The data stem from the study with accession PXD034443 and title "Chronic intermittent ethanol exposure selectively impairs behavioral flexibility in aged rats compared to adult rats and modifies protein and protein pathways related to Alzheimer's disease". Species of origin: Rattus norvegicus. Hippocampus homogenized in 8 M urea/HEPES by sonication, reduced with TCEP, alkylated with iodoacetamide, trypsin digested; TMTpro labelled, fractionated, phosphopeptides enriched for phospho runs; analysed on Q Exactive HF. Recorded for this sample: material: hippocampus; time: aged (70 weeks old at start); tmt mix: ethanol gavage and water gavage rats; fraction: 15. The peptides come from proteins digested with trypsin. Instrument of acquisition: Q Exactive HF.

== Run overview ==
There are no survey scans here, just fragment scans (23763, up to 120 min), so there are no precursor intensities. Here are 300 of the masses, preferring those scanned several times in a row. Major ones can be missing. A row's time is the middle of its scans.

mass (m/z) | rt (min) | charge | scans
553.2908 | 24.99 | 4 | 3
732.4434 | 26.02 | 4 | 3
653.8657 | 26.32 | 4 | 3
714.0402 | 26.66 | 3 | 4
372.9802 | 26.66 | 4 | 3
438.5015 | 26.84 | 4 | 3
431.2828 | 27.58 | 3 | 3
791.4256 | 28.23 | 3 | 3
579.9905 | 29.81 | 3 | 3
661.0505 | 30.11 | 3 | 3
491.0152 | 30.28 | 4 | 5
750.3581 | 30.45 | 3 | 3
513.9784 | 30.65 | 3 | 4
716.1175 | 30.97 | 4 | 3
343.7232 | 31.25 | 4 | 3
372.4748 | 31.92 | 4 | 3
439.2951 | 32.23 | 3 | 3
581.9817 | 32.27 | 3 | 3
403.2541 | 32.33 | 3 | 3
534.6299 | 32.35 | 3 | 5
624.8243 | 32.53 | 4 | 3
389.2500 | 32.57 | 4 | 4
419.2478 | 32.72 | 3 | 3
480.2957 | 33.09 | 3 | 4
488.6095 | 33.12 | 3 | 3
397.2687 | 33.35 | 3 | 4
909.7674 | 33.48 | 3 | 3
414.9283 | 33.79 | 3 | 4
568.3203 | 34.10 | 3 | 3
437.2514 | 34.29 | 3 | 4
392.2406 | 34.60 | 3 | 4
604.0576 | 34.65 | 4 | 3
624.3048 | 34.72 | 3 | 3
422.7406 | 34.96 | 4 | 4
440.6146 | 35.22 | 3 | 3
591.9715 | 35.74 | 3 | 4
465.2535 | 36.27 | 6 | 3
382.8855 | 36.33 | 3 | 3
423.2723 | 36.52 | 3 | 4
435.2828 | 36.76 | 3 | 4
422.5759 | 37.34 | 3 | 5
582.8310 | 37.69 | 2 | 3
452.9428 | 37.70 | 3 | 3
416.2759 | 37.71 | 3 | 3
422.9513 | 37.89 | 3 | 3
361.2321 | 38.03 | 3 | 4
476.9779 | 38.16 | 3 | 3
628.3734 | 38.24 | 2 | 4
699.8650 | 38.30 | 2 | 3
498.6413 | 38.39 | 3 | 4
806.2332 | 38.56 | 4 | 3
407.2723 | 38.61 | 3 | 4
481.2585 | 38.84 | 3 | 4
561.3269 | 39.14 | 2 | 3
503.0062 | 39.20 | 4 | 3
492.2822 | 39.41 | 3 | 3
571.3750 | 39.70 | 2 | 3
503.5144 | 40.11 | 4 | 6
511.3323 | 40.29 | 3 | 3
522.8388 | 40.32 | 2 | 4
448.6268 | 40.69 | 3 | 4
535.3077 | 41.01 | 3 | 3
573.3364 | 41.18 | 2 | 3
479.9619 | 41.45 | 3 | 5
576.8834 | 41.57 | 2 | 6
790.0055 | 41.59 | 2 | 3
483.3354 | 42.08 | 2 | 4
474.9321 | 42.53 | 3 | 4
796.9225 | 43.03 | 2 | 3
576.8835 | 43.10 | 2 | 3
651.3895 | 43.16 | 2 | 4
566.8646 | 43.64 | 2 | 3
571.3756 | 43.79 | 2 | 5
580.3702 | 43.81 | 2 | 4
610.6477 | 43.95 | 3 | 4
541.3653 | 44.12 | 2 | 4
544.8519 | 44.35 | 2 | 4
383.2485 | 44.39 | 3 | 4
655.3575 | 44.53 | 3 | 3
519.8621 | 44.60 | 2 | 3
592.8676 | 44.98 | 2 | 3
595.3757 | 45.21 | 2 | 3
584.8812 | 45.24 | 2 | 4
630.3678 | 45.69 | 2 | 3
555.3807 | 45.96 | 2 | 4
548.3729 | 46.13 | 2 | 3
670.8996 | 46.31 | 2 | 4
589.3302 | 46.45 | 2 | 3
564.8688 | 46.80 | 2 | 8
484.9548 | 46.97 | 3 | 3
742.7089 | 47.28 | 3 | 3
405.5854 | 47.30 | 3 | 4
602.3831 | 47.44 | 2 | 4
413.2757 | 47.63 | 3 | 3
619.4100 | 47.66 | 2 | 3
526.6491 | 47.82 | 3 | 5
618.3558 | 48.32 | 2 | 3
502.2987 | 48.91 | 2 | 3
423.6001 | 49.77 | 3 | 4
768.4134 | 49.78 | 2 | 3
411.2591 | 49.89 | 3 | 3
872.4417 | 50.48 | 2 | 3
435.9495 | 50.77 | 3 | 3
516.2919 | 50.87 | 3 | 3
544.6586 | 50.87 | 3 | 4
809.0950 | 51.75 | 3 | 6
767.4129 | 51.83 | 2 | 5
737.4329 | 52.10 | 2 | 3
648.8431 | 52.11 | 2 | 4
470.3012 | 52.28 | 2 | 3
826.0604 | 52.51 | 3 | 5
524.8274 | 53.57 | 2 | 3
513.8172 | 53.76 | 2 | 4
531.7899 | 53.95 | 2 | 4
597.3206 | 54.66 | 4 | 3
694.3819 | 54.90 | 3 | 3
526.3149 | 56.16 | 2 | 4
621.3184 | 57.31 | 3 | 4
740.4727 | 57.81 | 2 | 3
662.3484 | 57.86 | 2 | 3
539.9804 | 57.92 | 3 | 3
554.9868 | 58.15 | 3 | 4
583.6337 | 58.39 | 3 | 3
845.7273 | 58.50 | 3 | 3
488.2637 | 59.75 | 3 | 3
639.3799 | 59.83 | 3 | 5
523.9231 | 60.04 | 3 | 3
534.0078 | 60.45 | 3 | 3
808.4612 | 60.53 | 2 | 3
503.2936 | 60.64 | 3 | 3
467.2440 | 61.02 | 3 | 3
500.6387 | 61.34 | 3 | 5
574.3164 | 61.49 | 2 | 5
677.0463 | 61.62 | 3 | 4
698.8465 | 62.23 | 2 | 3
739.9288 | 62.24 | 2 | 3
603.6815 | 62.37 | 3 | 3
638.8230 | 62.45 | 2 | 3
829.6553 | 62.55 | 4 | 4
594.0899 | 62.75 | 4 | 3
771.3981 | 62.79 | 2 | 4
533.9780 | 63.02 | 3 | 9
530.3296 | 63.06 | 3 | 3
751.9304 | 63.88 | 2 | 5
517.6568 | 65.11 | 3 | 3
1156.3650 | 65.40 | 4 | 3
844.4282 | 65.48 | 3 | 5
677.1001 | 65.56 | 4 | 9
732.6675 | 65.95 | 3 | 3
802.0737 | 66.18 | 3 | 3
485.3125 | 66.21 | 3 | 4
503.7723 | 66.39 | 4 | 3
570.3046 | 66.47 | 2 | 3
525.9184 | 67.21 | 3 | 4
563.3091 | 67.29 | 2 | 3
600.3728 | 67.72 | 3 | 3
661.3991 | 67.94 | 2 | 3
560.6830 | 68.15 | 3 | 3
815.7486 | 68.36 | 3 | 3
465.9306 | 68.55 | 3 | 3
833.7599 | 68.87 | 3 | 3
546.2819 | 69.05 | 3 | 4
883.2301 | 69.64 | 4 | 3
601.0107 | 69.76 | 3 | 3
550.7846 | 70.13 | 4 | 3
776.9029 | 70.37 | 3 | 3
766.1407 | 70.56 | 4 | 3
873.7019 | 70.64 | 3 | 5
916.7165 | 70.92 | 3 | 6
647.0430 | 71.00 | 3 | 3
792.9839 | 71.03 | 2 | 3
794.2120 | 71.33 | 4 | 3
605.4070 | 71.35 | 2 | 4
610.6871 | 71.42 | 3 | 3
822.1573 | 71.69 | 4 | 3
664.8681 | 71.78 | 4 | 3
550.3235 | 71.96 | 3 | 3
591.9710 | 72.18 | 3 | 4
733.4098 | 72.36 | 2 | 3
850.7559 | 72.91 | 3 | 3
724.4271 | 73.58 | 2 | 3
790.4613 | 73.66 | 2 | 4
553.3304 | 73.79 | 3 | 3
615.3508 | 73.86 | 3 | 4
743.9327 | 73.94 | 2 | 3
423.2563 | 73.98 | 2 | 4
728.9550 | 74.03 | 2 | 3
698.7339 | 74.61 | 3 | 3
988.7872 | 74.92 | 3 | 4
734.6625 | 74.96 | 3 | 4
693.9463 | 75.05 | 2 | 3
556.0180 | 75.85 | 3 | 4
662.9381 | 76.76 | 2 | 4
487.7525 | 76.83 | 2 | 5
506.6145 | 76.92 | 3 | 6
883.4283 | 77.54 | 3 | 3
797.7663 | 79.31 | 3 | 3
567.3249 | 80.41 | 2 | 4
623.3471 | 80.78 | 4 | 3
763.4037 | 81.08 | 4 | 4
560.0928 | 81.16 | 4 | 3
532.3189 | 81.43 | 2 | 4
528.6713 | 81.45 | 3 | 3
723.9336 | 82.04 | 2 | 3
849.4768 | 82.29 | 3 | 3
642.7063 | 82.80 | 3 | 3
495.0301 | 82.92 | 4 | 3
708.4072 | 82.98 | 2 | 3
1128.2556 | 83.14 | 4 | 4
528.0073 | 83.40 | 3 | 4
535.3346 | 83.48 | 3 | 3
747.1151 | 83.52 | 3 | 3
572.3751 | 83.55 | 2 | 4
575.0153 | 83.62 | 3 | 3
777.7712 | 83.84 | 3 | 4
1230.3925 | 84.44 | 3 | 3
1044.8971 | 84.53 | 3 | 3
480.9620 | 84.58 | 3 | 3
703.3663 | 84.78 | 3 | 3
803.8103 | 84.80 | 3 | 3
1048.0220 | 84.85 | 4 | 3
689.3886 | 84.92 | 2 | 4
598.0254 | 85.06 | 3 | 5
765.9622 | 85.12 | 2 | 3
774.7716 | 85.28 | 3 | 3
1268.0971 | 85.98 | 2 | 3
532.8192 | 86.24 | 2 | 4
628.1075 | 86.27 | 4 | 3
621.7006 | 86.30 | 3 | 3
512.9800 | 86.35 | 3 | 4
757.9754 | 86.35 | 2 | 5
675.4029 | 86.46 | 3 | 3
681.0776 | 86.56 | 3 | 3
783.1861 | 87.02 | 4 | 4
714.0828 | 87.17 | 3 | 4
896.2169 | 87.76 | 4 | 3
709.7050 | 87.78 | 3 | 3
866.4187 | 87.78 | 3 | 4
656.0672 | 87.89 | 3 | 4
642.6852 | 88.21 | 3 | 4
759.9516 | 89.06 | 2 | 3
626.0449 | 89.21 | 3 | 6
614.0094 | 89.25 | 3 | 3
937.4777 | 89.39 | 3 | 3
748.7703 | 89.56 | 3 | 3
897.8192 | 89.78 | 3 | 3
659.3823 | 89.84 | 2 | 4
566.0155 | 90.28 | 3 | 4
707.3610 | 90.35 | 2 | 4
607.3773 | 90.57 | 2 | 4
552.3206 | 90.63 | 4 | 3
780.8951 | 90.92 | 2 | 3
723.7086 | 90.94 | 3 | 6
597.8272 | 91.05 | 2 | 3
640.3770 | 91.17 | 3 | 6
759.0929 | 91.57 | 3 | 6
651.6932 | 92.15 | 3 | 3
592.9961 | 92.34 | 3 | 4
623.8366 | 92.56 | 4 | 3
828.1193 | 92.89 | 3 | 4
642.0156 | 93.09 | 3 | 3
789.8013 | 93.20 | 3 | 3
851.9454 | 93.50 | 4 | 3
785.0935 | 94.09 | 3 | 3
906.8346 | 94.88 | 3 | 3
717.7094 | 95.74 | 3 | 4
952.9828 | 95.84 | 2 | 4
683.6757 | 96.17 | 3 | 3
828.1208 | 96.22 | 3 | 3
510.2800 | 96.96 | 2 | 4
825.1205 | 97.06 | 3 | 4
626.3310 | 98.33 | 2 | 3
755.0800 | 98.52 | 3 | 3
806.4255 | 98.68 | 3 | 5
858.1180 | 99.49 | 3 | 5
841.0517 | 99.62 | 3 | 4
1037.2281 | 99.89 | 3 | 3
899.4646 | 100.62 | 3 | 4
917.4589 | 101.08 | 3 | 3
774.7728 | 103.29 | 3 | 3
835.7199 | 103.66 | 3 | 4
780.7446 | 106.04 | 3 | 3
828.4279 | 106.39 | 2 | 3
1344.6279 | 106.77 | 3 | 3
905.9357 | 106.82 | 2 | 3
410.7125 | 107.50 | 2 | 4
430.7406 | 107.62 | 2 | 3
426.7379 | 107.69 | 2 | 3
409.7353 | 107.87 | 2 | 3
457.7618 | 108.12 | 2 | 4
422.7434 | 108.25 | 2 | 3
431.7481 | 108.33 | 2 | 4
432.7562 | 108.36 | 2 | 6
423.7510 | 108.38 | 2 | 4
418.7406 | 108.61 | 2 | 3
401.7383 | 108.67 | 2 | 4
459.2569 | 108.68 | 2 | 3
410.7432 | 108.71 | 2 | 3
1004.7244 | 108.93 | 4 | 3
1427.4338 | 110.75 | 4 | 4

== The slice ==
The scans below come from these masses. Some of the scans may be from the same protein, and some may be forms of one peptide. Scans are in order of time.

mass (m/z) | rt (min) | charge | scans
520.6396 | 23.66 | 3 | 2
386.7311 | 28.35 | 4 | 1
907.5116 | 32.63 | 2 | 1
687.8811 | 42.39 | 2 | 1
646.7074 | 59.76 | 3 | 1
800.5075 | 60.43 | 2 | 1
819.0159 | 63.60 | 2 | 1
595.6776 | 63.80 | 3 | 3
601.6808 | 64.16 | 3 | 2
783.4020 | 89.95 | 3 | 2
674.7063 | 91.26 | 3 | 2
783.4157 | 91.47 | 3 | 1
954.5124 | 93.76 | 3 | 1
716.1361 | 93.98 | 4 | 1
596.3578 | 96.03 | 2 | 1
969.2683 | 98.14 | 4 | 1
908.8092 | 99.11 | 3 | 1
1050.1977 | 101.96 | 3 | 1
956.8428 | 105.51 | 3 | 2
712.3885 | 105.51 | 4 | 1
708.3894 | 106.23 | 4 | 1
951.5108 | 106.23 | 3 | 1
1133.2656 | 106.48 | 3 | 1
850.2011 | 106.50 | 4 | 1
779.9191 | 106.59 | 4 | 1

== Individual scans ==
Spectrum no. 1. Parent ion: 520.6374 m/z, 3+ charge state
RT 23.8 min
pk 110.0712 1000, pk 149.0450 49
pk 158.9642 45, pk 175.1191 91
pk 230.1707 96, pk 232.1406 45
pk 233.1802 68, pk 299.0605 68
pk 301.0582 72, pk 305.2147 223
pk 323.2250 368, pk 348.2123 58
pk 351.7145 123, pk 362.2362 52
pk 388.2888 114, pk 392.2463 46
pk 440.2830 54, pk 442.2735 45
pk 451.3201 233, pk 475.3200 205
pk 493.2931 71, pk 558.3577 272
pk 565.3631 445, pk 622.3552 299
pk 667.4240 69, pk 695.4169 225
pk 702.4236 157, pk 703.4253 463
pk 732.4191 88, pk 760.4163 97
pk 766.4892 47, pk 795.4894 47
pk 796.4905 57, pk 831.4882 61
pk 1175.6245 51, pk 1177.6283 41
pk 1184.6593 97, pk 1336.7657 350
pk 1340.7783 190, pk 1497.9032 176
Interpretation: [+304.2071]-GLM[+15.9949]HVHNK[+304.2071]
Confidence: near certain
Protein: Glucosamine-6-phosphate isomerase (Gnpda2, F7FL82)
Peak labels:
ion	m/z
immonium H	110.0712
intact tag	305.2147
y3^2	351.7145
b1	362.2362
y1	451.3201
b2	475.3200
b3-CH4SO	558.3577
y2	565.3631
b3	622.3552
b4-CH4SO	695.4169
y3	702.4236

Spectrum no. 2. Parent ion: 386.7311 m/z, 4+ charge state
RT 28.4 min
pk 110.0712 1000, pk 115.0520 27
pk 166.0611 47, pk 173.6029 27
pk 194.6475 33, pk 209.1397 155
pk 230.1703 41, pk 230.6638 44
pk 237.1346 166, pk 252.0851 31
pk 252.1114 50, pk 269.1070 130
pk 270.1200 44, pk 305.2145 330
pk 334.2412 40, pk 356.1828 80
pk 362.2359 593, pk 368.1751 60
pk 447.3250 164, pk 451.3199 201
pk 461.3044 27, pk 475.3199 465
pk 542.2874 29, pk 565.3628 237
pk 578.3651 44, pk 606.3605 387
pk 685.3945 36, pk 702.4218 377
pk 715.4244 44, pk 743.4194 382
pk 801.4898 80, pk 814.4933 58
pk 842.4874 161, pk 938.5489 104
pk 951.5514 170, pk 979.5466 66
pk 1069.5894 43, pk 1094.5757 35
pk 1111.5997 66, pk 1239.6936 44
Against scan 1, this peptide measures about 16.00 Da lighter. Recurring here: that scan's b1, b2, y1, y2 and y3. Shifted by that mass: that scan's b3 to 606.3605.
Interpretation: [+304.2071]-GLMHVHNK[+304.2071]
Confidence: near certain
Protein: Glucosamine-6-phosphate isomerase (Gnpda2, F7FL82)
Peak labels:
ion	m/z
immonium H	110.0712
int(HV-CO)	209.1397
int(HV)	237.1346
int(HN)	252.1114
int(MH)	269.1070
intact tag	305.2145
a1	334.2412
b1	362.2359
int(MHV)	368.1751
a2	447.3250
y1	451.3199
b2	475.3199
y2	565.3628
a3	578.3651
b3	606.3605
y3-NH3	685.3945
y3	702.4218
a4	715.4244
b4	743.4194
y4	801.4898
a5	814.4933
b5	842.4874
y5	938.5489
a6	951.5514
b6	979.5466
y6	1069.5894

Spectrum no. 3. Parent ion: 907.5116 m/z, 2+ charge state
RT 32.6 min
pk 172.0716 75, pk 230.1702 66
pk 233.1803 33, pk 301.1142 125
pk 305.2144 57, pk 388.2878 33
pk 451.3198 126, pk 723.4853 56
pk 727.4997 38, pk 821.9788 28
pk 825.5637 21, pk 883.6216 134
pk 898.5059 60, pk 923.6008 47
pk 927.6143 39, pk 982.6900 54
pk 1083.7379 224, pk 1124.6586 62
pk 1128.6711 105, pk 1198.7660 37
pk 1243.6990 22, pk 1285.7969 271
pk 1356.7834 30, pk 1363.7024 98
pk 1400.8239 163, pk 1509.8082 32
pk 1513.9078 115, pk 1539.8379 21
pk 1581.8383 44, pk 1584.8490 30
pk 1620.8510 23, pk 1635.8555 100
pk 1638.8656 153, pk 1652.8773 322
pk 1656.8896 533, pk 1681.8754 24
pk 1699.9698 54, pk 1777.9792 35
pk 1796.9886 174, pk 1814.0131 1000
Interpretation: NGEIDSDTVK[+304.2071]K[+304.2071]
Confidence: near certain
Protein: ATP-dependent 6-phosphofructokinase, platelet type (Pfkp, P47860)
Peak labels:
ion	m/z
b2	172.0716
b3	301.1142
intact tag	305.2144
y1	451.3198
y9^2	821.9788
y2	883.6216
precursor-H2O^2	898.5059
y3	982.6900
y4	1083.7379
y5	1198.7660
y6	1285.7969
b10	1363.7024
y7	1400.8239
y8	1513.9078
y10	1699.9698
precursor	1814.0131

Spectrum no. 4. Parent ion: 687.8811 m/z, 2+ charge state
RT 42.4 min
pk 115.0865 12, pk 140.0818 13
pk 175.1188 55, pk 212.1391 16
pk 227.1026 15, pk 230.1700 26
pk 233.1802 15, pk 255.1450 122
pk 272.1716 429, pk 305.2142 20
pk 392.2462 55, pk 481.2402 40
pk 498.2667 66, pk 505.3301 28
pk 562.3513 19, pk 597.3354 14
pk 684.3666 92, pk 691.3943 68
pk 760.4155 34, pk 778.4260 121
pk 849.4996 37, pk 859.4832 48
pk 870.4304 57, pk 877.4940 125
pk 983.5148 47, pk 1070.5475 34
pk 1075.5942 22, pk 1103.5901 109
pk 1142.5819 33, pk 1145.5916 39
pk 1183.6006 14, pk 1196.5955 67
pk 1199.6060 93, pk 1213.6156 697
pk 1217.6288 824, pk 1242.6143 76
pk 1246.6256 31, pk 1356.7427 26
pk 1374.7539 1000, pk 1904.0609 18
Interpretation: [+304.2071]-SIGESVPEPR
Confidence: near certain
Protein: Mannose-1-phosphate guanylyltransferase catalytic subunit beta (Gmppb, A6I329)
Peak labels:
ion	m/z
y1	175.1188
y2-NH3	255.1450
y2	272.1716
intact tag	305.2142
b1	392.2462
y4-NH3	481.2402
y4	498.2667
b2	505.3301
b3	562.3513
y5	597.3354
y6	684.3666
b4	691.3943
b5-H2O	760.4155
b5	778.4260
a6	849.4996
b6-H2O	859.4832
y8	870.4304
b6	877.4940
y9	983.5148
a8	1075.5942
b8	1103.5901
precursor	1374.7539

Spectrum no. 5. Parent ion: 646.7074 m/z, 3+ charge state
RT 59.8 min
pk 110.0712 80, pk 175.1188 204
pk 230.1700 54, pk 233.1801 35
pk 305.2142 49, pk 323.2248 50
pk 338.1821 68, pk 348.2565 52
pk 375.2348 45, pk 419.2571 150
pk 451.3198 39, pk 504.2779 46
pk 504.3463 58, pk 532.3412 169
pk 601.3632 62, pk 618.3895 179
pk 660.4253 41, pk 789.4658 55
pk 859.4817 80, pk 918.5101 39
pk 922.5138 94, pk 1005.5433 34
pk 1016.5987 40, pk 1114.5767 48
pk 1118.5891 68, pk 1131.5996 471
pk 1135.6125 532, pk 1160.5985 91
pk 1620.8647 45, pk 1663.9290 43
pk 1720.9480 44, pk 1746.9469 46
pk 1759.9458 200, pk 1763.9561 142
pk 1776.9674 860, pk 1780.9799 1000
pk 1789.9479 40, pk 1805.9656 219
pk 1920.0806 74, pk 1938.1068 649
Interpretation: [+304.2071]-QK[+304.2071]EPFVFASVR + a sodium ion in place of a proton (+21.982 Da) (site open)
Confidence: long shot
Protein: Neurochondrin (Ncdn, O35095), if the peptide is right
Peak labels:
ion	m/z
y1	175.1188
intact tag	305.2142
b8^2	789.4658
y8	922.5138
b3	1016.5987
b10-NH3	1746.9469
precursor	1938.1068

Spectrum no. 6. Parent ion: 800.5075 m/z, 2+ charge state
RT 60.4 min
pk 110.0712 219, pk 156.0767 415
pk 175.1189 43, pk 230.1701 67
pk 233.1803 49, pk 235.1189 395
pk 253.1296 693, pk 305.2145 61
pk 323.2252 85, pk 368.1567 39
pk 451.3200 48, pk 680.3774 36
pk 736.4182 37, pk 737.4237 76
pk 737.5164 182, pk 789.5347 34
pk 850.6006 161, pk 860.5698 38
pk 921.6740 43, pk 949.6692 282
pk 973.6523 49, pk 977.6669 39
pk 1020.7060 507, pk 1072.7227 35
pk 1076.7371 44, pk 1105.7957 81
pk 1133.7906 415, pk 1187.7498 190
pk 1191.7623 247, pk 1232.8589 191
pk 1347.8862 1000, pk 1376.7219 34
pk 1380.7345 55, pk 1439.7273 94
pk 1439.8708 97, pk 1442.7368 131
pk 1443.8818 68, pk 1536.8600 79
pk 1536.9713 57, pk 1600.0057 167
Interpretation: [+304.2071]-K[+304.2071]LVAIVDPH
Confidence: near certain
Protein: Glucosidase II alpha subunit (Ganab, D3ZAN3)
Peak labels:
ion	m/z
immonium H	110.0712
y1	156.0767
y2-H2O	235.1189
y2	253.1296
intact tag	305.2145
y3	368.1567
b1	737.5164
b2	850.6006
a3	921.6740
b3	949.6692
b4	1020.7060
a5	1105.7957
b5	1133.7906
b6	1232.8589
b7	1347.8862
precursor	1600.0057

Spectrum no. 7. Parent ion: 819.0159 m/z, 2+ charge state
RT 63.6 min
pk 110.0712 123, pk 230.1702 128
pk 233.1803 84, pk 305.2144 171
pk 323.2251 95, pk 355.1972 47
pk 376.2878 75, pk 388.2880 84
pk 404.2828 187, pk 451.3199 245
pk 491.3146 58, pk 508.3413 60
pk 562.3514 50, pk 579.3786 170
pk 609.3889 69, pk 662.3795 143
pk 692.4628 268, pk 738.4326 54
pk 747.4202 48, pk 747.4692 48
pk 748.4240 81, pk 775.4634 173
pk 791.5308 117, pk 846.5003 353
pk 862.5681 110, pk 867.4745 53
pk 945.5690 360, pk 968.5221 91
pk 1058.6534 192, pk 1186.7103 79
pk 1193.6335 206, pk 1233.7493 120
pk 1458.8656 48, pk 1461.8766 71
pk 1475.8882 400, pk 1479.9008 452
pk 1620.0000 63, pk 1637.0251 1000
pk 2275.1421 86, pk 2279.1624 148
Interpretation: [+304.2071]-VSGNLAVIQK[+304.2071]
Confidence: near certain
Protein: Rho GTPase-activating protein 12 (Arhgap12, A0A8I6AN18)
Peak labels:
ion	m/z
intact tag	305.2144
a1	376.2878
b1	404.2828
y1	451.3199
b2	491.3146
y2-NH3	562.3514
y2	579.3786
b4	662.3795
y3	692.4628
a5	747.4692
b5	775.4634
y4	791.5308
b6	846.5003
y5	862.5681
b7	945.5690
b8	1058.6534
b9	1186.7103
y9	1233.7493
precursor	1637.0251

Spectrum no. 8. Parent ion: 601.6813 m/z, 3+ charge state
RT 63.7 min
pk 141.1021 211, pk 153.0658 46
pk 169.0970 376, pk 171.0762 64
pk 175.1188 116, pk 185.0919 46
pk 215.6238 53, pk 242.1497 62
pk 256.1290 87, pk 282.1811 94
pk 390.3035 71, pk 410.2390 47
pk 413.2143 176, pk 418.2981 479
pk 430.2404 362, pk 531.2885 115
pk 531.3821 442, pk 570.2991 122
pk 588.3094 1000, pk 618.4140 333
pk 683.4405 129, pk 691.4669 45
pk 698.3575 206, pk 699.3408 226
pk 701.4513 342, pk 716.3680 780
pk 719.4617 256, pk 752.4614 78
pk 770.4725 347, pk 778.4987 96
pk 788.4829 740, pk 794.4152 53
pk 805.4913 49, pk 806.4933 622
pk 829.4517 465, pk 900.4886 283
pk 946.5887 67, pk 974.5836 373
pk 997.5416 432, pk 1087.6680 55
Interpretation: [+304.2071]-LLSTSPALQGTPASR
Confidence: near certain
Protein: Neurochondrin (Ncdn, O35095)
Peak labels:
ion	m/z
int(PA-CO)	141.1021
int(PA)	169.0970
y1	175.1188
int(SP)	185.0919
y4^2	215.6238
int(LQ)	242.1497
int(SPA)	256.1290
int(PAL)	282.1811
a1	390.3035
int(PALQ)	410.2390
y4-NH3	413.2143
b1	418.2981
y4	430.2404
y5	531.2885
b2	531.3821
y6-H2O	570.2991
y6	588.3094
b3	618.4140
a4	691.4669
y7-H2O	698.3575
y7-NH3	699.3408
b4-H2O	701.4513
y7	716.3680
b4	719.4617
a5	778.4987
b5-H2O	788.4829
b5	806.4933
y8	829.4517
y9	900.4886
a7	946.5887
b7	974.5836
y10	997.5416
b8	1087.6680

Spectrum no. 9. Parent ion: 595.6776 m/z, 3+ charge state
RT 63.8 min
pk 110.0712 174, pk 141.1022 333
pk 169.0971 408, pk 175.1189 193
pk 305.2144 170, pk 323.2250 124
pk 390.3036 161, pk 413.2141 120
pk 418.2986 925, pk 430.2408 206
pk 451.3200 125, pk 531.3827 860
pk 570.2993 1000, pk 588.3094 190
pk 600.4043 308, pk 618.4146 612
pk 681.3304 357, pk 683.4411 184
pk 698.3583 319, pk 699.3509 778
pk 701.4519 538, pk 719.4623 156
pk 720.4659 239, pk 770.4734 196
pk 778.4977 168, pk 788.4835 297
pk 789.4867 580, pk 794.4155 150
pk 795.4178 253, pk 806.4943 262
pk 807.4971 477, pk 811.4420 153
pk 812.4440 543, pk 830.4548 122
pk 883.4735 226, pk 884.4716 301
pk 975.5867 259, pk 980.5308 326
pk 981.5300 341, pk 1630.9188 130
Against scan 8, this peptide measures about 18.01 Da lighter. Shared peaks include scan 8's b1, b2, b3, b4, b5, y1 and y4. Moved by the same mass: scan 8's y6 to 570.2993, y7 to 698.3583, y8 to 811.4420.
Interpretation: [+304.2071]-LLSTSPALQGT[-18.0106]PASR
Confidence: very likely
Protein: Neurochondrin (Ncdn, O35095)
Peak labels:
ion	m/z
int(PA-CO)	141.1022
int(PA)	169.0971
y1	175.1189
intact tag	305.2144
a1	390.3036
y4-NH3	413.2141
b1	418.2986
y4	430.2408
b2	531.3827
y6	570.2993
b3-H2O	600.4043
b3	618.4146
y7-NH3	681.3304
y7	698.3583
b4-H2O	701.4519
b4	719.4623
a5	778.4977
b5-H2O	788.4835
y8-NH3	794.4155
b5	806.4943
y8	811.4420

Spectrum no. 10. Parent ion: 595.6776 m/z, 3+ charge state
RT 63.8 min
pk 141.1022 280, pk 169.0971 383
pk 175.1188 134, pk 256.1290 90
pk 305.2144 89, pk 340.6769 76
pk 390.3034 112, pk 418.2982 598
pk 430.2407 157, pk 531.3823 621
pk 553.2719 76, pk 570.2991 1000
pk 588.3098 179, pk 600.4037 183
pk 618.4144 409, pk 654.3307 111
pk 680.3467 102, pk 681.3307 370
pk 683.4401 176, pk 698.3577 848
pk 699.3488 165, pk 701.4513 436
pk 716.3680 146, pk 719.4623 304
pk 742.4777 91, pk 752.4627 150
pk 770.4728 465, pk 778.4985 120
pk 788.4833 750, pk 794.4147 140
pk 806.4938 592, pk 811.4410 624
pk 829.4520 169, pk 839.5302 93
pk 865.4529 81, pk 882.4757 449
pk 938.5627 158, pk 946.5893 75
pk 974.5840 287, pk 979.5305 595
The same neutral mass and time as scan 9, whose b2, b3, b4, b5, y4, y6, y7 and y8 are here too. So this is probably the same peptide, though this scan can't settle it alone.
Interpretation: no confident match

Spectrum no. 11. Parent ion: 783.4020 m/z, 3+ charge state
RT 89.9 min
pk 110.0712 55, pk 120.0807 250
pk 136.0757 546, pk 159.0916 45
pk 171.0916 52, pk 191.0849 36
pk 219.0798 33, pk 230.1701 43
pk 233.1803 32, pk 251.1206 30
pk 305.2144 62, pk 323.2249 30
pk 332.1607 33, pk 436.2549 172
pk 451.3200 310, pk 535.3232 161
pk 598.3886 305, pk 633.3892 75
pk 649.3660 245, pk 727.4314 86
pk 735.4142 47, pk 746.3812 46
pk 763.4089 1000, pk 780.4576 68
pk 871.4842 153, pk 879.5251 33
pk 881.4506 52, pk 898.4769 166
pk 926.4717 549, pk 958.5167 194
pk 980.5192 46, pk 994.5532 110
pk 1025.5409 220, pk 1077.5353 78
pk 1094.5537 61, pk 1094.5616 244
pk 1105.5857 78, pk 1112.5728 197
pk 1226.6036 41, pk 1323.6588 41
Interpretation: [+304.2071]-MVNNYVSMFSSGEFK[+304.2071]
Confidence: near certain
Protein: Dedicator of cytokinesis 10 (Dock10, A0ABK0KZN9)
Peak labels:
ion	m/z
immonium F	120.0807
immonium Y	136.0757
int(SM-CO)	191.0849
int(SM)	219.0798
intact tag	305.2144
b1	436.2549
y1	451.3200
b2	535.3232
y2	598.3886
b3	649.3660
y3	727.4314
a4	735.4142
b4-NH3	746.3812
b4	763.4089
y5	871.4842
a5	898.4769
b5	926.4717
y6	958.5167
b6	1025.5409
b7-H2O	1094.5616
y7	1105.5857
b7	1112.5728
y9	1323.6588

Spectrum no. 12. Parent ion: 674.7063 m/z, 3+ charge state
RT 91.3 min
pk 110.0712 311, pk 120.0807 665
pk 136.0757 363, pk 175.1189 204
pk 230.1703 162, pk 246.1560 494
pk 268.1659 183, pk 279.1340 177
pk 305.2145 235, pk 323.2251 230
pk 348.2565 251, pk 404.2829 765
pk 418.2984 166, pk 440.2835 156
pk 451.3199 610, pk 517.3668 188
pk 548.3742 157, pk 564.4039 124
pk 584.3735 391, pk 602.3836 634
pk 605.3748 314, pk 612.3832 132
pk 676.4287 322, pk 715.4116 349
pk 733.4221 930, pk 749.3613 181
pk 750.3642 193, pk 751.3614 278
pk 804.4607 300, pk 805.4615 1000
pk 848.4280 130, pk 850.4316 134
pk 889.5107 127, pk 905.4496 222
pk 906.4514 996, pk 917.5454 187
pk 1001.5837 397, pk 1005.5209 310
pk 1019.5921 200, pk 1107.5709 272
Interpretation: [+304.2071]-VPTMALTVGVGTVMDAR
Confidence: near certain
Protein: Glucosamine-6-phosphate isomerase (Gnpda2, F7FL82)
Peak labels:
ion	m/z
y1	175.1189
y2	246.1560
intact tag	305.2145
b1	404.2829
b3-H2O	584.3735
b3	602.3836
b4-H2O	715.4116
b4	733.4221
y7	749.3613
b5	804.4607
y8	848.4280
y9	905.4496
b6	917.5454

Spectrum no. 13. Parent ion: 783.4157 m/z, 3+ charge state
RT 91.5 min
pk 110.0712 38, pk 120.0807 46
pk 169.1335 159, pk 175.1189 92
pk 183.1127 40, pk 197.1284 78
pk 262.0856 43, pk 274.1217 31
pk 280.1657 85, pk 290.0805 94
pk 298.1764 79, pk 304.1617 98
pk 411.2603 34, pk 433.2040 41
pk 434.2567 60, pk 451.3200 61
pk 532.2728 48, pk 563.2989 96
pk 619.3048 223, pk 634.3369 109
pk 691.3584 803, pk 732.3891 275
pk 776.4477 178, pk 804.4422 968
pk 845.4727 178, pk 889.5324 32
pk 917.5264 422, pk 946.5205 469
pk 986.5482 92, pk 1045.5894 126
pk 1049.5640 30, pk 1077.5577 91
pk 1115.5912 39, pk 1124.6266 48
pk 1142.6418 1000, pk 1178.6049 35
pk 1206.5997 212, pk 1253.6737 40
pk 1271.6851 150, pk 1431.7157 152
Interpretation: [+304.2071]-EEAGLLC[+57.0215]EPVTLLSVEER
Confidence: near certain
Protein: 8-oxo-dGDP phosphatase NUDT18 (Nudt18, Q641Y7)
Peak labels:
ion	m/z
int(PV-CO)	169.1335
y1	175.1189
int(PV)	197.1284
int(C[+57.0215]E-CO)	262.0856
int(LC[+57.0215])	274.1217
int(PVT-H2O)	280.1657
int(C[+57.0215]E)	290.0805
int(PVT)	298.1764
y2	304.1617
int(PVTL)	411.2603
y3	433.2040
b1	434.2567
y4	532.2728
b2	563.2989
y5	619.3048
b3	634.3369
b4	691.3584
y6	732.3891
a5	776.4477
b5	804.4422
y7	845.4727
a6	889.5324
b6	917.5264
y8	946.5205
y9	1045.5894
a7	1049.5640
b7	1077.5577
y10-H2O	1124.6266
y10	1142.6418
a8	1178.6049
b8	1206.5997
y11-H2O	1253.6737
y11	1271.6851
y12	1431.7157

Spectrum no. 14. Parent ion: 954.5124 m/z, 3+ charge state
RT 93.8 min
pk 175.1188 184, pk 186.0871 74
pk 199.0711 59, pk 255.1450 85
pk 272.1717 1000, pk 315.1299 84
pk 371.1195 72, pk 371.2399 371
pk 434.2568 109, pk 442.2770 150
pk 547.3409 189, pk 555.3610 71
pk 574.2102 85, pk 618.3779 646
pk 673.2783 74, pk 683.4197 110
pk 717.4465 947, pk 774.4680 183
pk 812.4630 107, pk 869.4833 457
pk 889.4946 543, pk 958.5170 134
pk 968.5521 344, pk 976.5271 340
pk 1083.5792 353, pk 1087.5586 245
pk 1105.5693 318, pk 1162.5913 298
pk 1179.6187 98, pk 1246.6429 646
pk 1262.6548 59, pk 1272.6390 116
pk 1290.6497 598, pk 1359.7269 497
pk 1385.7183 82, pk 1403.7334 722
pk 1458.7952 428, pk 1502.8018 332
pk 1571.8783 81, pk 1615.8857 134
Interpretation: [+304.2071]-EIAVGDSEGQIVIYDVGEQIAVPR
Confidence: near certain
Protein: Cytoplasmic dynein 1 intermediate chain 2 (Dync1i2, Q62871)
Peak labels:
ion	m/z
y1	175.1188
int(GQ)	186.0871
y2-NH3	255.1450
y2	272.1717
int(EGQ)	315.1299
y3	371.2399
b1	434.2568
y4	442.2770
b2	547.3409
y5	555.3610
b3	618.3779
y6	683.4197
b4	717.4465
b5	774.4680
y7	812.4630
y8	869.4833
b6	889.4946
b7-H2O	958.5170
y9	968.5521
b7	976.5271
y10	1083.5792
b8-H2O	1087.5586
b8	1105.5693
b9	1162.5913
y11	1246.6429
a10	1262.6548
b10-H2O	1272.6390
b10	1290.6497
y12	1359.7269
b11-H2O	1385.7183
b11	1403.7334
y13	1458.7952
b12	1502.8018
y14	1571.8783
b13	1615.8857

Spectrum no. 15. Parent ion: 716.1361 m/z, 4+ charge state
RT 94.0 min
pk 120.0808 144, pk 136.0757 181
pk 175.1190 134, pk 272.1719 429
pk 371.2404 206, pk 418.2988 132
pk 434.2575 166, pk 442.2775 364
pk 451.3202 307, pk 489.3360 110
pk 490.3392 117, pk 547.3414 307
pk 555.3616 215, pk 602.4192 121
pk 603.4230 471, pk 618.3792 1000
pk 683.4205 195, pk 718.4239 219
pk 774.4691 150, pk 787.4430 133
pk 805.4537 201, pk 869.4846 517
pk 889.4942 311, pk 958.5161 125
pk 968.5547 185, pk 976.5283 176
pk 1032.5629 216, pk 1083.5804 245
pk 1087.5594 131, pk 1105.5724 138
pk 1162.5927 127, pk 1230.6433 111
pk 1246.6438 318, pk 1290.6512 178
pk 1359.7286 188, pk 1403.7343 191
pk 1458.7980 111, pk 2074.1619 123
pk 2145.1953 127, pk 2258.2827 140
The same neutral mass as scan 14, at another charge and at about the same time. Recurring here: that scan's y5, y6, y8, y9, y10, y11, y12 and y13.
Interpretation: [+304.2071]-EIAVGDSEGQIVIYDVGEQIAVPR
Confidence: near certain
Protein: Cytoplasmic dynein 1 intermediate chain 2 (Dync1i2, Q62871)
Peak labels:
ion	m/z
immonium Y	136.0757
y1	175.1190
y2	272.1719
y3	371.2404
b1	434.2575
y4	442.2775
b2	547.3414
y5	555.3616
b3	618.3792
y6	683.4205
b5	774.4691
y8	869.4846
b6	889.4942
b7-H2O	958.5161
y9	968.5547
b7	976.5283
y10	1083.5804
b8-H2O	1087.5594
b8	1105.5724
b9	1162.5927
y11	1246.6438
b10	1290.6512
y12	1359.7286
b11	1403.7343
y13	1458.7980

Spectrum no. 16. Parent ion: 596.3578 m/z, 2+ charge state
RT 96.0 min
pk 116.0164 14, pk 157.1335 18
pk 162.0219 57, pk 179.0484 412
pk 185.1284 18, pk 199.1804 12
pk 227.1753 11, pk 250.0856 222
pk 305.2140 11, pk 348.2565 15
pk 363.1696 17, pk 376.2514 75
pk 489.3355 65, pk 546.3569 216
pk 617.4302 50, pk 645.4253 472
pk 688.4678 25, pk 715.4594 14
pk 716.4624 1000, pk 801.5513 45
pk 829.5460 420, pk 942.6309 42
Interpretation: [+304.2071]-ALGVALLAC[+57.0215]
Confidence: near certain
Protein: Neurochondrin (Ncdn, O35095)
Peak labels:
ion	m/z
int(AL-CO)	157.1335
y1	179.0484
int(AL)	185.1284
int(LL-CO)	199.1804
int(LL)	227.1753
y2	250.0856
intact tag	305.2140
a1	348.2565
y3	363.1696
b1	376.2514
b2	489.3355
b3	546.3569
a4	617.4302
b4	645.4253
a5	688.4678
b5	716.4624
a6	801.5513
b6	829.5460
b7	942.6309

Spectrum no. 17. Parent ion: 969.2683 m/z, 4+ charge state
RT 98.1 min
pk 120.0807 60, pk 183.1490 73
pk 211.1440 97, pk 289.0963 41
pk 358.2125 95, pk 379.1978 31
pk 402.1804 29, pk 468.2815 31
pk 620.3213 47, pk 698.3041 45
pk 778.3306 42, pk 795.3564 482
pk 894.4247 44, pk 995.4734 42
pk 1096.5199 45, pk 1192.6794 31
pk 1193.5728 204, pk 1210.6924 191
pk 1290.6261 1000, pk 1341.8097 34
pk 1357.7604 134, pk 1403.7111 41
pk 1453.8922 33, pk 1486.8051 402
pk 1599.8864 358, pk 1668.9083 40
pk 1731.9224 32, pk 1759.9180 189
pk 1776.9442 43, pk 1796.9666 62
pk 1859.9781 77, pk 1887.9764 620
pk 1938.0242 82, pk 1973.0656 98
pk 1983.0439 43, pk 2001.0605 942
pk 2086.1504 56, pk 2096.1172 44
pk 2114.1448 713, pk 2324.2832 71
Interpretation: [+304.2071]-AEDASK[+304.2071]FELC[+57.0215]QLLPLFLPPTTVPPEC[+57.0215]HR
Confidence: near certain
Protein: Neurochondrin (Ncdn, O35095)
Peak labels:
ion	m/z
immonium F	120.0807
int(LP-CO)	183.1490
int(LP)	211.1440
int(C[+57.0215]Q)	289.0963
int(PLF)	358.2125
int(LC[+57.0215]Q)	402.1804
b3	620.3213
y5	698.3041
y6-NH3	778.3306
y6	795.3564
y7	894.4247
y8	995.4734
y9	1096.5199
b6-H2O	1192.6794
y10	1193.5728
b6	1210.6924
y11	1290.6261
b7	1357.7604
y12	1403.7111
b8	1486.8051
b9	1599.8864
a10	1731.9224
b10	1759.9180
a11	1859.9781
b11	1887.9764
a12	1973.0656
b12-H2O	1983.0439
b12	2001.0605
a13	2086.1504
b13-H2O	2096.1172
b13	2114.1448
b15	2324.2832

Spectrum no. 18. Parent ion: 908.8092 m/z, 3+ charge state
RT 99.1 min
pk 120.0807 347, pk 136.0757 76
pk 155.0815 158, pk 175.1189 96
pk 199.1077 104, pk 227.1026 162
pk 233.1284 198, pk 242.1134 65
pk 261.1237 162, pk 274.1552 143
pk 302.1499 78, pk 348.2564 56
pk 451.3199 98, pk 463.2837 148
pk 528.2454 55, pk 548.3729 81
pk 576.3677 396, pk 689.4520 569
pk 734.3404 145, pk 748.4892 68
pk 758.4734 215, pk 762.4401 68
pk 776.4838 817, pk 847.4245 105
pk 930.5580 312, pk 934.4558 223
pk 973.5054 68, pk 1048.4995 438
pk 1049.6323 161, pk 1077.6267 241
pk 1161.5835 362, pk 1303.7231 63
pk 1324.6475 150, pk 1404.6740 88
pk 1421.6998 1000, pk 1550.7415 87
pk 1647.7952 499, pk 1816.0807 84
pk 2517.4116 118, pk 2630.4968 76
Interpretation: [+304.2071]-GTILSPGFPEPYLNSLNC[+57.0215]VWR
Confidence: near certain
Protein: CUB and Sushi multiple domains 2 (Csmd2, A0ABK0LJ80)
Peak labels:
ion	m/z
immonium F	120.0807
immonium Y	136.0757
int(PG)	155.0815
y1	175.1189
int(PE-CO)	199.1077
int(PE)	227.1026
int(PY-CO)	233.1284
int(SPG)	242.1134
int(PY)	261.1237
int(PGF)	302.1499
b2	463.2837
int(PGFPE)	528.2454
a3	548.3729
b3	576.3677
b4	689.4520
y5	734.3404
a5	748.4892
b5-H2O	758.4734
b5	776.4838
y6	847.4245
b7	930.5580
y7	934.4558
y8	1048.4995
a8	1049.6323
b8	1077.6267
y9	1161.5835
b10	1303.7231
y10	1324.6475
y11-NH3	1404.6740
y11	1421.6998
y12	1550.7415
y13	1647.7952

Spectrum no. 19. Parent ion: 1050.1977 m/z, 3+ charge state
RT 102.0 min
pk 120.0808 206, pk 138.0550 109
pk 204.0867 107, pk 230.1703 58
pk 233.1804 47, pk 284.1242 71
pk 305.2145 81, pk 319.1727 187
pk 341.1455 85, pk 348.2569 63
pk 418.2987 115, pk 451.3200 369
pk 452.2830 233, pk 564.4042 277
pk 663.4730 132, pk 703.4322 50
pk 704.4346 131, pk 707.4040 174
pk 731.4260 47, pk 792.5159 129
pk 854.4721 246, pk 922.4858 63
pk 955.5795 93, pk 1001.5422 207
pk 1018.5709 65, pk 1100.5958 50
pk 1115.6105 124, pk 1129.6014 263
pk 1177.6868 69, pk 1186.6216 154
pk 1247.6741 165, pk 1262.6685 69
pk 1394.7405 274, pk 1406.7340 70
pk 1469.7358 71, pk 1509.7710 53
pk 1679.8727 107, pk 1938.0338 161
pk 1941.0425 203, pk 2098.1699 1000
Interpretation: [+304.2071]-FPSAFFQGPADLC[+57.0215]GSFC[+57.0215]YEVLK[+304.2071]
Confidence: near certain
Protein: Dedicator of cytokinesis 10 (Dock10, A0ABK0KZN9)
Peak labels:
ion	m/z
immonium F	120.0808
int(PAD)	284.1242
intact tag	305.2145
int(GPAD)	341.1455
y1	451.3200
b1	452.2830
y2	564.4042
y3	663.4730
b4	707.4040
y4	792.5159
b5	854.4721
y5	955.5795
b6	1001.5422
y6	1115.6105
b7	1129.6014
b8	1186.6216
y7	1262.6685
y9	1406.7340
b11	1469.7358

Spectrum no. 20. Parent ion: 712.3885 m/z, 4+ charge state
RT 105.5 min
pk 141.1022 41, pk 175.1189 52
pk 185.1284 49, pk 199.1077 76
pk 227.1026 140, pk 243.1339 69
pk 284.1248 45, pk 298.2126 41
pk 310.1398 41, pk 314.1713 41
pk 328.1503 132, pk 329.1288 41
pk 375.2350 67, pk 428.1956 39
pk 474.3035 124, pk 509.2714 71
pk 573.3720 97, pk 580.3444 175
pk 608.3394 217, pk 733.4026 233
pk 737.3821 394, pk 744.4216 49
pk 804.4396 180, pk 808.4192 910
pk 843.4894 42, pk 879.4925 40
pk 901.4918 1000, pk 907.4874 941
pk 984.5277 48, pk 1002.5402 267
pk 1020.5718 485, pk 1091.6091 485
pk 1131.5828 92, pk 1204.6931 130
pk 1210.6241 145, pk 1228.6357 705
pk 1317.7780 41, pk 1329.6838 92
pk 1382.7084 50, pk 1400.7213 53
Interpretation: [+304.2071]-M[+15.9949]GVEAVLALLEATPETPAC[+57.0215]VVSLR
Confidence: near certain
Protein: ATP-dependent 6-phosphofructokinase, platelet type (Pfkp, P47860)
Peak labels:
ion	m/z
y1	175.1189
int(LA)	185.1284
int(TP)	199.1077
int(PE)	227.1026
int(LE)	243.1339
int(LAL)	298.2126
int(TPE-H2O)	310.1398
int(LEA)	314.1713
int(TPE)	328.1503
int(PAC[+57.0215])	329.1288
y3	375.2350
int(PAC[+57.0215]V)	428.1956
y4	474.3035
b2	509.2714
y5	573.3720
a3	580.3444
b3	608.3394
y6	733.4026
b4	737.3821
b5-CH4SO	744.4216
y7	804.4396
b5	808.4192
b6-CH4SO	843.4894
a6	879.4925
y8	901.4918
b6	907.4874
y9-H2O	984.5277
y9	1002.5402
b7	1020.5718
b8	1091.6091
y10	1131.5828
b9	1204.6931
y11-H2O	1210.6241
y11	1228.6357
b10	1317.7780
y12	1329.6838
y13-H2O	1382.7084
y13	1400.7213

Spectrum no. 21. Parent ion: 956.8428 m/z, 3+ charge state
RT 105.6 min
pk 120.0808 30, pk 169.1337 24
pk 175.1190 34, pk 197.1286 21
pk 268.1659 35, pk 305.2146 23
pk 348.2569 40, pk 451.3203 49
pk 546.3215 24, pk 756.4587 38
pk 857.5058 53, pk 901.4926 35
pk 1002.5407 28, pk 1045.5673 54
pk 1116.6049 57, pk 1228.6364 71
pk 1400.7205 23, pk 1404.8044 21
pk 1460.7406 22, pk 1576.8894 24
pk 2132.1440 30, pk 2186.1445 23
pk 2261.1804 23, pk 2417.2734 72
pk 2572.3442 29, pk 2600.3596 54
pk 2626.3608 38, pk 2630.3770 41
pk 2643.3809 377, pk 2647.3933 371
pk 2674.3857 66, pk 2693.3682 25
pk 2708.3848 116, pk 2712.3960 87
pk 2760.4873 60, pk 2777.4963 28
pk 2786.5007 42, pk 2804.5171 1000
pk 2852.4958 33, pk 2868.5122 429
Interpretation: [+304.2071]-M[+15.9949]GVEAVLALLEATPETPAC[+57.0215]VVSLR plus a sodium ion in place of a proton (+21.982 Da), site not determined
Confidence: toss-up
Protein: ATP-dependent 6-phosphofructokinase, platelet type (Pfkp, P47860), if the peptide is right
Peak labels:
ion	m/z
y1	175.1190
intact tag	305.2146
y8	901.4926
y9	1002.5407
y11	1228.6364
y13	1400.7205
b11-CH4SO	1404.8044
b13-CH4SO	1576.8894
y20	2132.1440
y21	2261.1804
y23	2417.2734
precursor	2868.5122

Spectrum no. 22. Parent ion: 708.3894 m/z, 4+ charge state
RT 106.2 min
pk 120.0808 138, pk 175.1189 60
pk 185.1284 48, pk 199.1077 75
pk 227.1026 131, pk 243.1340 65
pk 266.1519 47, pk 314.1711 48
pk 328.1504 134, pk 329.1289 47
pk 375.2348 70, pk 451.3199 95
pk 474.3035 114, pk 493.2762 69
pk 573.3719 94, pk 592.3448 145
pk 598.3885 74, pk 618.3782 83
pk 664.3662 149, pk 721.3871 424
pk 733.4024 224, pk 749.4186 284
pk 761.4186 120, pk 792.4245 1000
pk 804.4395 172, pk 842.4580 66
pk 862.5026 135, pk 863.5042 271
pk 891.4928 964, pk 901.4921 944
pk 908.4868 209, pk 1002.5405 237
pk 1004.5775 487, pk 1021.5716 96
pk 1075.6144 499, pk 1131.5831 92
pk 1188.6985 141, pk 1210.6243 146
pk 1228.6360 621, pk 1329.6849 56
Relative to scan 20, this peptide measures about 16.00 Da lighter. Recurring here: scan 20's y5, y6, y7, y8, y9, y10, y11 and y12. Moved by the same mass: that scan's b2 to 493.2762, b3 to 592.3448, b4 to 721.3871, b5 to 792.4245, b6 to 891.4928.
Interpretation: [+304.2071]-MGVEAVLALLEATPETPAC[+57.0215]VVSLR
Confidence: near certain
Protein: ATP-dependent 6-phosphofructokinase, platelet type (Pfkp, P47860)
Peak labels:
ion	m/z
y1	175.1189
int(LA)	185.1284
int(TP)	199.1077
int(PE)	227.1026
int(LE)	243.1340
int(LEA)	314.1711
int(TPE)	328.1504
int(PAC[+57.0215])	329.1289
y3	375.2348
y4	474.3035
b2	493.2762
y5	573.3719
b3	592.3448
b4	721.3871
y6	733.4024
b5	792.4245
y7	804.4395
a6	863.5042
b6	891.4928
y8	901.4921
y9	1002.5405
b7	1004.5775
b8	1075.6144
y10	1131.5831
b9	1188.6985
y11-H2O	1210.6243
y11	1228.6360
y12	1329.6849

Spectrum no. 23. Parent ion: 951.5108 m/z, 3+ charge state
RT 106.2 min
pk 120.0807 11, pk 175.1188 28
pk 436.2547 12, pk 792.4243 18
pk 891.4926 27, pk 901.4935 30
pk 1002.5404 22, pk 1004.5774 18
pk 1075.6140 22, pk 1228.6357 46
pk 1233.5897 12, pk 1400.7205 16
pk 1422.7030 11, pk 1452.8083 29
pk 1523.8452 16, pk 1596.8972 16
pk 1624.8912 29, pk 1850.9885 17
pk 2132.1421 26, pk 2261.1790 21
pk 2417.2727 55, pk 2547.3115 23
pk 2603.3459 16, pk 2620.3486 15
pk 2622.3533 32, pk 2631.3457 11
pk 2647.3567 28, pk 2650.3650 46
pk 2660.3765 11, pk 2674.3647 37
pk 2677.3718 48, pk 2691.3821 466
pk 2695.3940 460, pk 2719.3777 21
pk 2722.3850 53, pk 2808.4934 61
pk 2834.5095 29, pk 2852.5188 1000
Relative to scan 22, the neutral mass is about 21.98 Da heavier. Shared peaks include that scan's b5, b6, b7, b8, y1, y8, y9 and y11.
Interpretation: [+304.2071]-MGVEAVLALLEATPETPAC[+57.0215]VVSLR plus a sodium ion in place of a proton (+21.982 Da), site not determined
Confidence: very likely
Protein: ATP-dependent 6-phosphofructokinase, platelet type (Pfkp, P47860)
Peak labels:
ion	m/z
y1	175.1188
b1	436.2547
b5	792.4243
b6	891.4926
y8	901.4935
y9	1002.5404
b7	1004.5774
b8	1075.6140
y11	1228.6357
y13	1400.7205
b11	1452.8083
b12	1523.8452
a13	1596.8972
b13	1624.8912
b15	1850.9885
y20	2132.1421
y21	2261.1790
y23	2417.2727
b22-H2O	2547.3115
b23-H2O	2660.3765
precursor	2852.5188

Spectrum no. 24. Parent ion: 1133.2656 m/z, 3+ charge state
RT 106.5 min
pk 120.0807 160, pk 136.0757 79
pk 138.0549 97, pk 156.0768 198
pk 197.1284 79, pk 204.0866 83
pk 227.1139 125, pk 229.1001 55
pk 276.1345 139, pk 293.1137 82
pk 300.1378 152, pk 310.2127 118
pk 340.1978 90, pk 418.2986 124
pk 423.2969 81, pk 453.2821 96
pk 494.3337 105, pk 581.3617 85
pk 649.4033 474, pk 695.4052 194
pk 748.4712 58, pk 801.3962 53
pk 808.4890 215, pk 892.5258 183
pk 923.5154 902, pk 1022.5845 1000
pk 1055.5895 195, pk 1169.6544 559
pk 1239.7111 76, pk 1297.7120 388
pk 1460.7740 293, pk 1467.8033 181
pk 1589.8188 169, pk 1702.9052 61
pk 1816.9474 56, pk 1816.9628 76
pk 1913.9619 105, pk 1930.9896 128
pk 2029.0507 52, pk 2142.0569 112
Interpretation: [+304.2071]-LYNLDVFQYELNNPMALYGSVPVLLAH
Confidence: near certain
Protein: Glucosidase II alpha subunit (Ganab, D3ZAN3)
Peak labels:
ion	m/z
immonium F	120.0807
immonium Y	136.0757
y1	156.0768
int(VP)	197.1284
y2	227.1139
int(PM)	229.1001
int(FQ)	276.1345
int(YE)	293.1137
int(PMA)	300.1378
int(PVL)	310.2127
y3	340.1978
b1	418.2986
int(PVLL)	423.2969
y4	453.2821
int(PVLLA)	494.3337
b2	581.3617
y6	649.4033
b3	695.4052
y7	748.4712
b4	808.4890
y9	892.5258
b5	923.5154
b6	1022.5845
y10	1055.5895
b7	1169.6544
y12	1239.7111
b8	1297.7120
b9	1460.7740
y14	1467.8033
b10	1589.8188
b11	1702.9052
b12	1816.9474
b13-NH3	1913.9619
b13	1930.9896
b15-NH3	2142.0569

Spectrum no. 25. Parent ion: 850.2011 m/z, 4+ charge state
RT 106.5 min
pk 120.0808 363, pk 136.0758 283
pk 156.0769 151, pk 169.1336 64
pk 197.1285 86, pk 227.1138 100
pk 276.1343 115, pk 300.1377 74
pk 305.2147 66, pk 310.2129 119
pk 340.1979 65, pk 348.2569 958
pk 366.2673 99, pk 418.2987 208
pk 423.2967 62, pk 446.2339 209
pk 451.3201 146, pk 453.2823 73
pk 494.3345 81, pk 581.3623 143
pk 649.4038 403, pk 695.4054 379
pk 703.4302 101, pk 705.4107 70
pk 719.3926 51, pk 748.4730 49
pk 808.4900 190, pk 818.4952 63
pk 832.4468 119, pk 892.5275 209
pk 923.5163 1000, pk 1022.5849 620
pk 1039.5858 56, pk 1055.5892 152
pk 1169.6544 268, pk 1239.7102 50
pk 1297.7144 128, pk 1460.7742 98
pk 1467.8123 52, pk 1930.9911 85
The same neutral mass as scan 24, in a different charge state and at about the same time. Shared peaks include that scan's y3, y4, y6, y7, y9, y10, y12 and y14.
Interpretation: [+304.2071]-LYNLDVFQYELNNPMALYGSVPVLLAH
Confidence: near certain
Protein: Glucosidase II alpha subunit (Ganab, D3ZAN3)
Peak labels:
ion	m/z
immonium F	120.0808
immonium Y	136.0758
y1	156.0769
int(VP-CO)	169.1336
int(VP)	197.1285
y2	227.1138
int(FQ)	276.1343
int(PMA)	300.1377
intact tag	305.2147
int(PVL)	310.2129
y3	340.1979
b1	418.2987
int(PVLL)	423.2967
y4	453.2823
int(PVLLA)	494.3345
b2	581.3623
y6	649.4038
b3	695.4054
y7	748.4730
b4	808.4900
y9	892.5275
b5	923.5163
b6	1022.5849
y10	1055.5892
b7	1169.6544
y12	1239.7102
b8	1297.7144
b9	1460.7742
y14	1467.8123
b13	1930.9911

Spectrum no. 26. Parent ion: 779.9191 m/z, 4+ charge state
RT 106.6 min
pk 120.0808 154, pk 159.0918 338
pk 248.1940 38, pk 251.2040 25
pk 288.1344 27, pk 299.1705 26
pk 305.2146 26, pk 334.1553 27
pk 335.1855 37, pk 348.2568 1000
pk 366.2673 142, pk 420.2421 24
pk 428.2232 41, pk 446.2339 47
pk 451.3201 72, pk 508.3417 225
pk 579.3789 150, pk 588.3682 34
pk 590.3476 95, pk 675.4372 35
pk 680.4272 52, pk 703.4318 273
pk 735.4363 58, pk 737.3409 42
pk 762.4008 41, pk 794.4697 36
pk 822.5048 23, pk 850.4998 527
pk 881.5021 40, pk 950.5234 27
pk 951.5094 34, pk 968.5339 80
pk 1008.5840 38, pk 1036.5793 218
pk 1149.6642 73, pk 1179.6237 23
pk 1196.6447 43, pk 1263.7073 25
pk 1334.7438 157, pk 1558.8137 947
Interpretation: [+304.2071]-DLGIFWLNAAETWVDISSNTAGK[+304.2071]
Confidence: near certain
Protein: Glucosidase II alpha subunit (Ganab, D3ZAN3)
Peak labels:
ion	m/z
immonium F	120.0808
immonium W	159.0918
int(TW)	288.1344
int(LNA)	299.1705
intact tag	305.2146
int(FW)	334.1553
b1	420.2421
y1	451.3201
y2	508.3417
y3	579.3789
b3	590.3476
a4	675.4372
y4	680.4272
b4	703.4318
y5	794.4697
a5	822.5048
b5	850.4998
y6	881.5021
y7-H2O	950.5234
y7-NH3	951.5094
y7	968.5339
a6	1008.5840
b6	1036.5793
b7	1149.6642
y9-NH3	1179.6237
y9	1196.6447
b8	1263.7073
b9	1334.7438

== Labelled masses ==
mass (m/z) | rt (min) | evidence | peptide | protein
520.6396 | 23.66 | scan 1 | [+304.2071]-GLM[+15.9949]HVHNK[+304.2071] | Gnpda2
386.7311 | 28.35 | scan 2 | [+304.2071]-GLMHVHNK[+304.2071] | Gnpda2
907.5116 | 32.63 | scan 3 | NGEIDSDTVK[+304.2071]K[+304.2071] | Pfkp
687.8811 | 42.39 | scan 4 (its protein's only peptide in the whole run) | [+304.2071]-SIGESVPEPR | Gmppb (rests on one peptide)
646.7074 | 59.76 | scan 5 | [+304.2071]-QK[+304.2071]EPFVFASVR with a sodium ion in place of a proton (+21.982 Da); the site is not settled (only a guess) | Ncdn, if the peptide is right
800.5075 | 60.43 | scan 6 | [+304.2071]-K[+304.2071]LVAIVDPH | Ganab
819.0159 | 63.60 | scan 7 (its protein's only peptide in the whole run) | [+304.2071]-VSGNLAVIQK[+304.2071] | Arhgap12 (rests on one peptide)
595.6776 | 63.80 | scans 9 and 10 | [+304.2071]-LLSTSPALQGT[-18.0106]PASR | Ncdn
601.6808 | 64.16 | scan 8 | [+304.2071]-LLSTSPALQGTPASR | Ncdn
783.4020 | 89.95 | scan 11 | [+304.2071]-MVNNYVSMFSSGEFK[+304.2071] | Dock10
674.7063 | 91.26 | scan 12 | [+304.2071]-VPTMALTVGVGTVMDAR | Gnpda2
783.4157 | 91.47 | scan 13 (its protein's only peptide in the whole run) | [+304.2071]-EEAGLLC[+57.0215]EPVTLLSVEER | Nudt18 (rests on one peptide)
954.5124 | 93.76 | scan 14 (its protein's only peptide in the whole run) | [+304.2071]-EIAVGDSEGQIVIYDVGEQIAVPR | Dync1i2 (rests on one peptide)
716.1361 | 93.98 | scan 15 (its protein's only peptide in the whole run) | [+304.2071]-EIAVGDSEGQIVIYDVGEQIAVPR | Dync1i2 (rests on one peptide)
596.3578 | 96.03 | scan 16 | [+304.2071]-ALGVALLAC[+57.0215] | Ncdn
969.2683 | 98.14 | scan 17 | [+304.2071]-AEDASK[+304.2071]FELC[+57.0215]QLLPLFLPPTTVPPEC[+57.0215]HR | Ncdn
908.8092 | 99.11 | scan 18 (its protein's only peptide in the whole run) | [+304.2071]-GTILSPGFPEPYLNSLNC[+57.0215]VWR | Csmd2 (rests on one peptide)
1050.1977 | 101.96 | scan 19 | [+304.2071]-FPSAFFQGPADLC[+57.0215]GSFC[+57.0215]YEVLK[+304.2071] | Dock10
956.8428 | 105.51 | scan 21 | [+304.2071]-M[+15.9949]GVEAVLALLEATPETPAC[+57.0215]VVSLR and a sodium ion in place of a proton (+21.982 Da), position not fixed by the fragments (only a guess) | Pfkp, if the peptide is right
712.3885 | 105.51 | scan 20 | [+304.2071]-M[+15.9949]GVEAVLALLEATPETPAC[+57.0215]VVSLR | Pfkp
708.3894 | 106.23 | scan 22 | [+304.2071]-MGVEAVLALLEATPETPAC[+57.0215]VVSLR | Pfkp
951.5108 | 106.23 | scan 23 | [+304.2071]-MGVEAVLALLEATPETPAC[+57.0215]VVSLR + a sodium ion in place of a proton (+21.982 Da) (site open) | Pfkp
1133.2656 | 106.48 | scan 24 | [+304.2071]-LYNLDVFQYELNNPMALYGSVPVLLAH | Ganab
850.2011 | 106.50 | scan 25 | [+304.2071]-LYNLDVFQYELNNPMALYGSVPVLLAH | Ganab
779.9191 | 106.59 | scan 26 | [+304.2071]-DLGIFWLNAAETWVDISSNTAGK[+304.2071] | Ganab

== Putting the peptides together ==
- Scans 1, 2 and 12: 2 peptides of Glucosamine-6-phosphate isomerase (Gnpda2, F7FL82). These scans cover residues 181-197 and 257-264 of its 276 residues.
- Scans 3, 20, 22 and 23: 2 peptides of ATP-dependent 6-phosphofructokinase, platelet type (Pfkp, P47860). These scans cover residues 151-161 and 325-348 of its 788 residues. Scan 21 may belong here too.
- Scans 6, 24, 25 and 26: 3 peptides of Glucosidase II alpha subunit (Ganab, D3ZAN3). These scans cover residues 301-327, 332-354 and 484-492 of its 966 residues.
- Scans 8, 9, 16 and 17: 3 peptides of Neurochondrin (Ncdn, O35095). These scans cover residues 105-113, 232-259 and 579-593 of its 729 residues. Scan 5 may belong here too.
- Scans 11 and 19: 2 peptides of Dedicator of cytokinesis 10 (Dock10, A0ABK0KZN9). These scans cover residues 1088-1102 and 1562-1583 of its 2209 residues.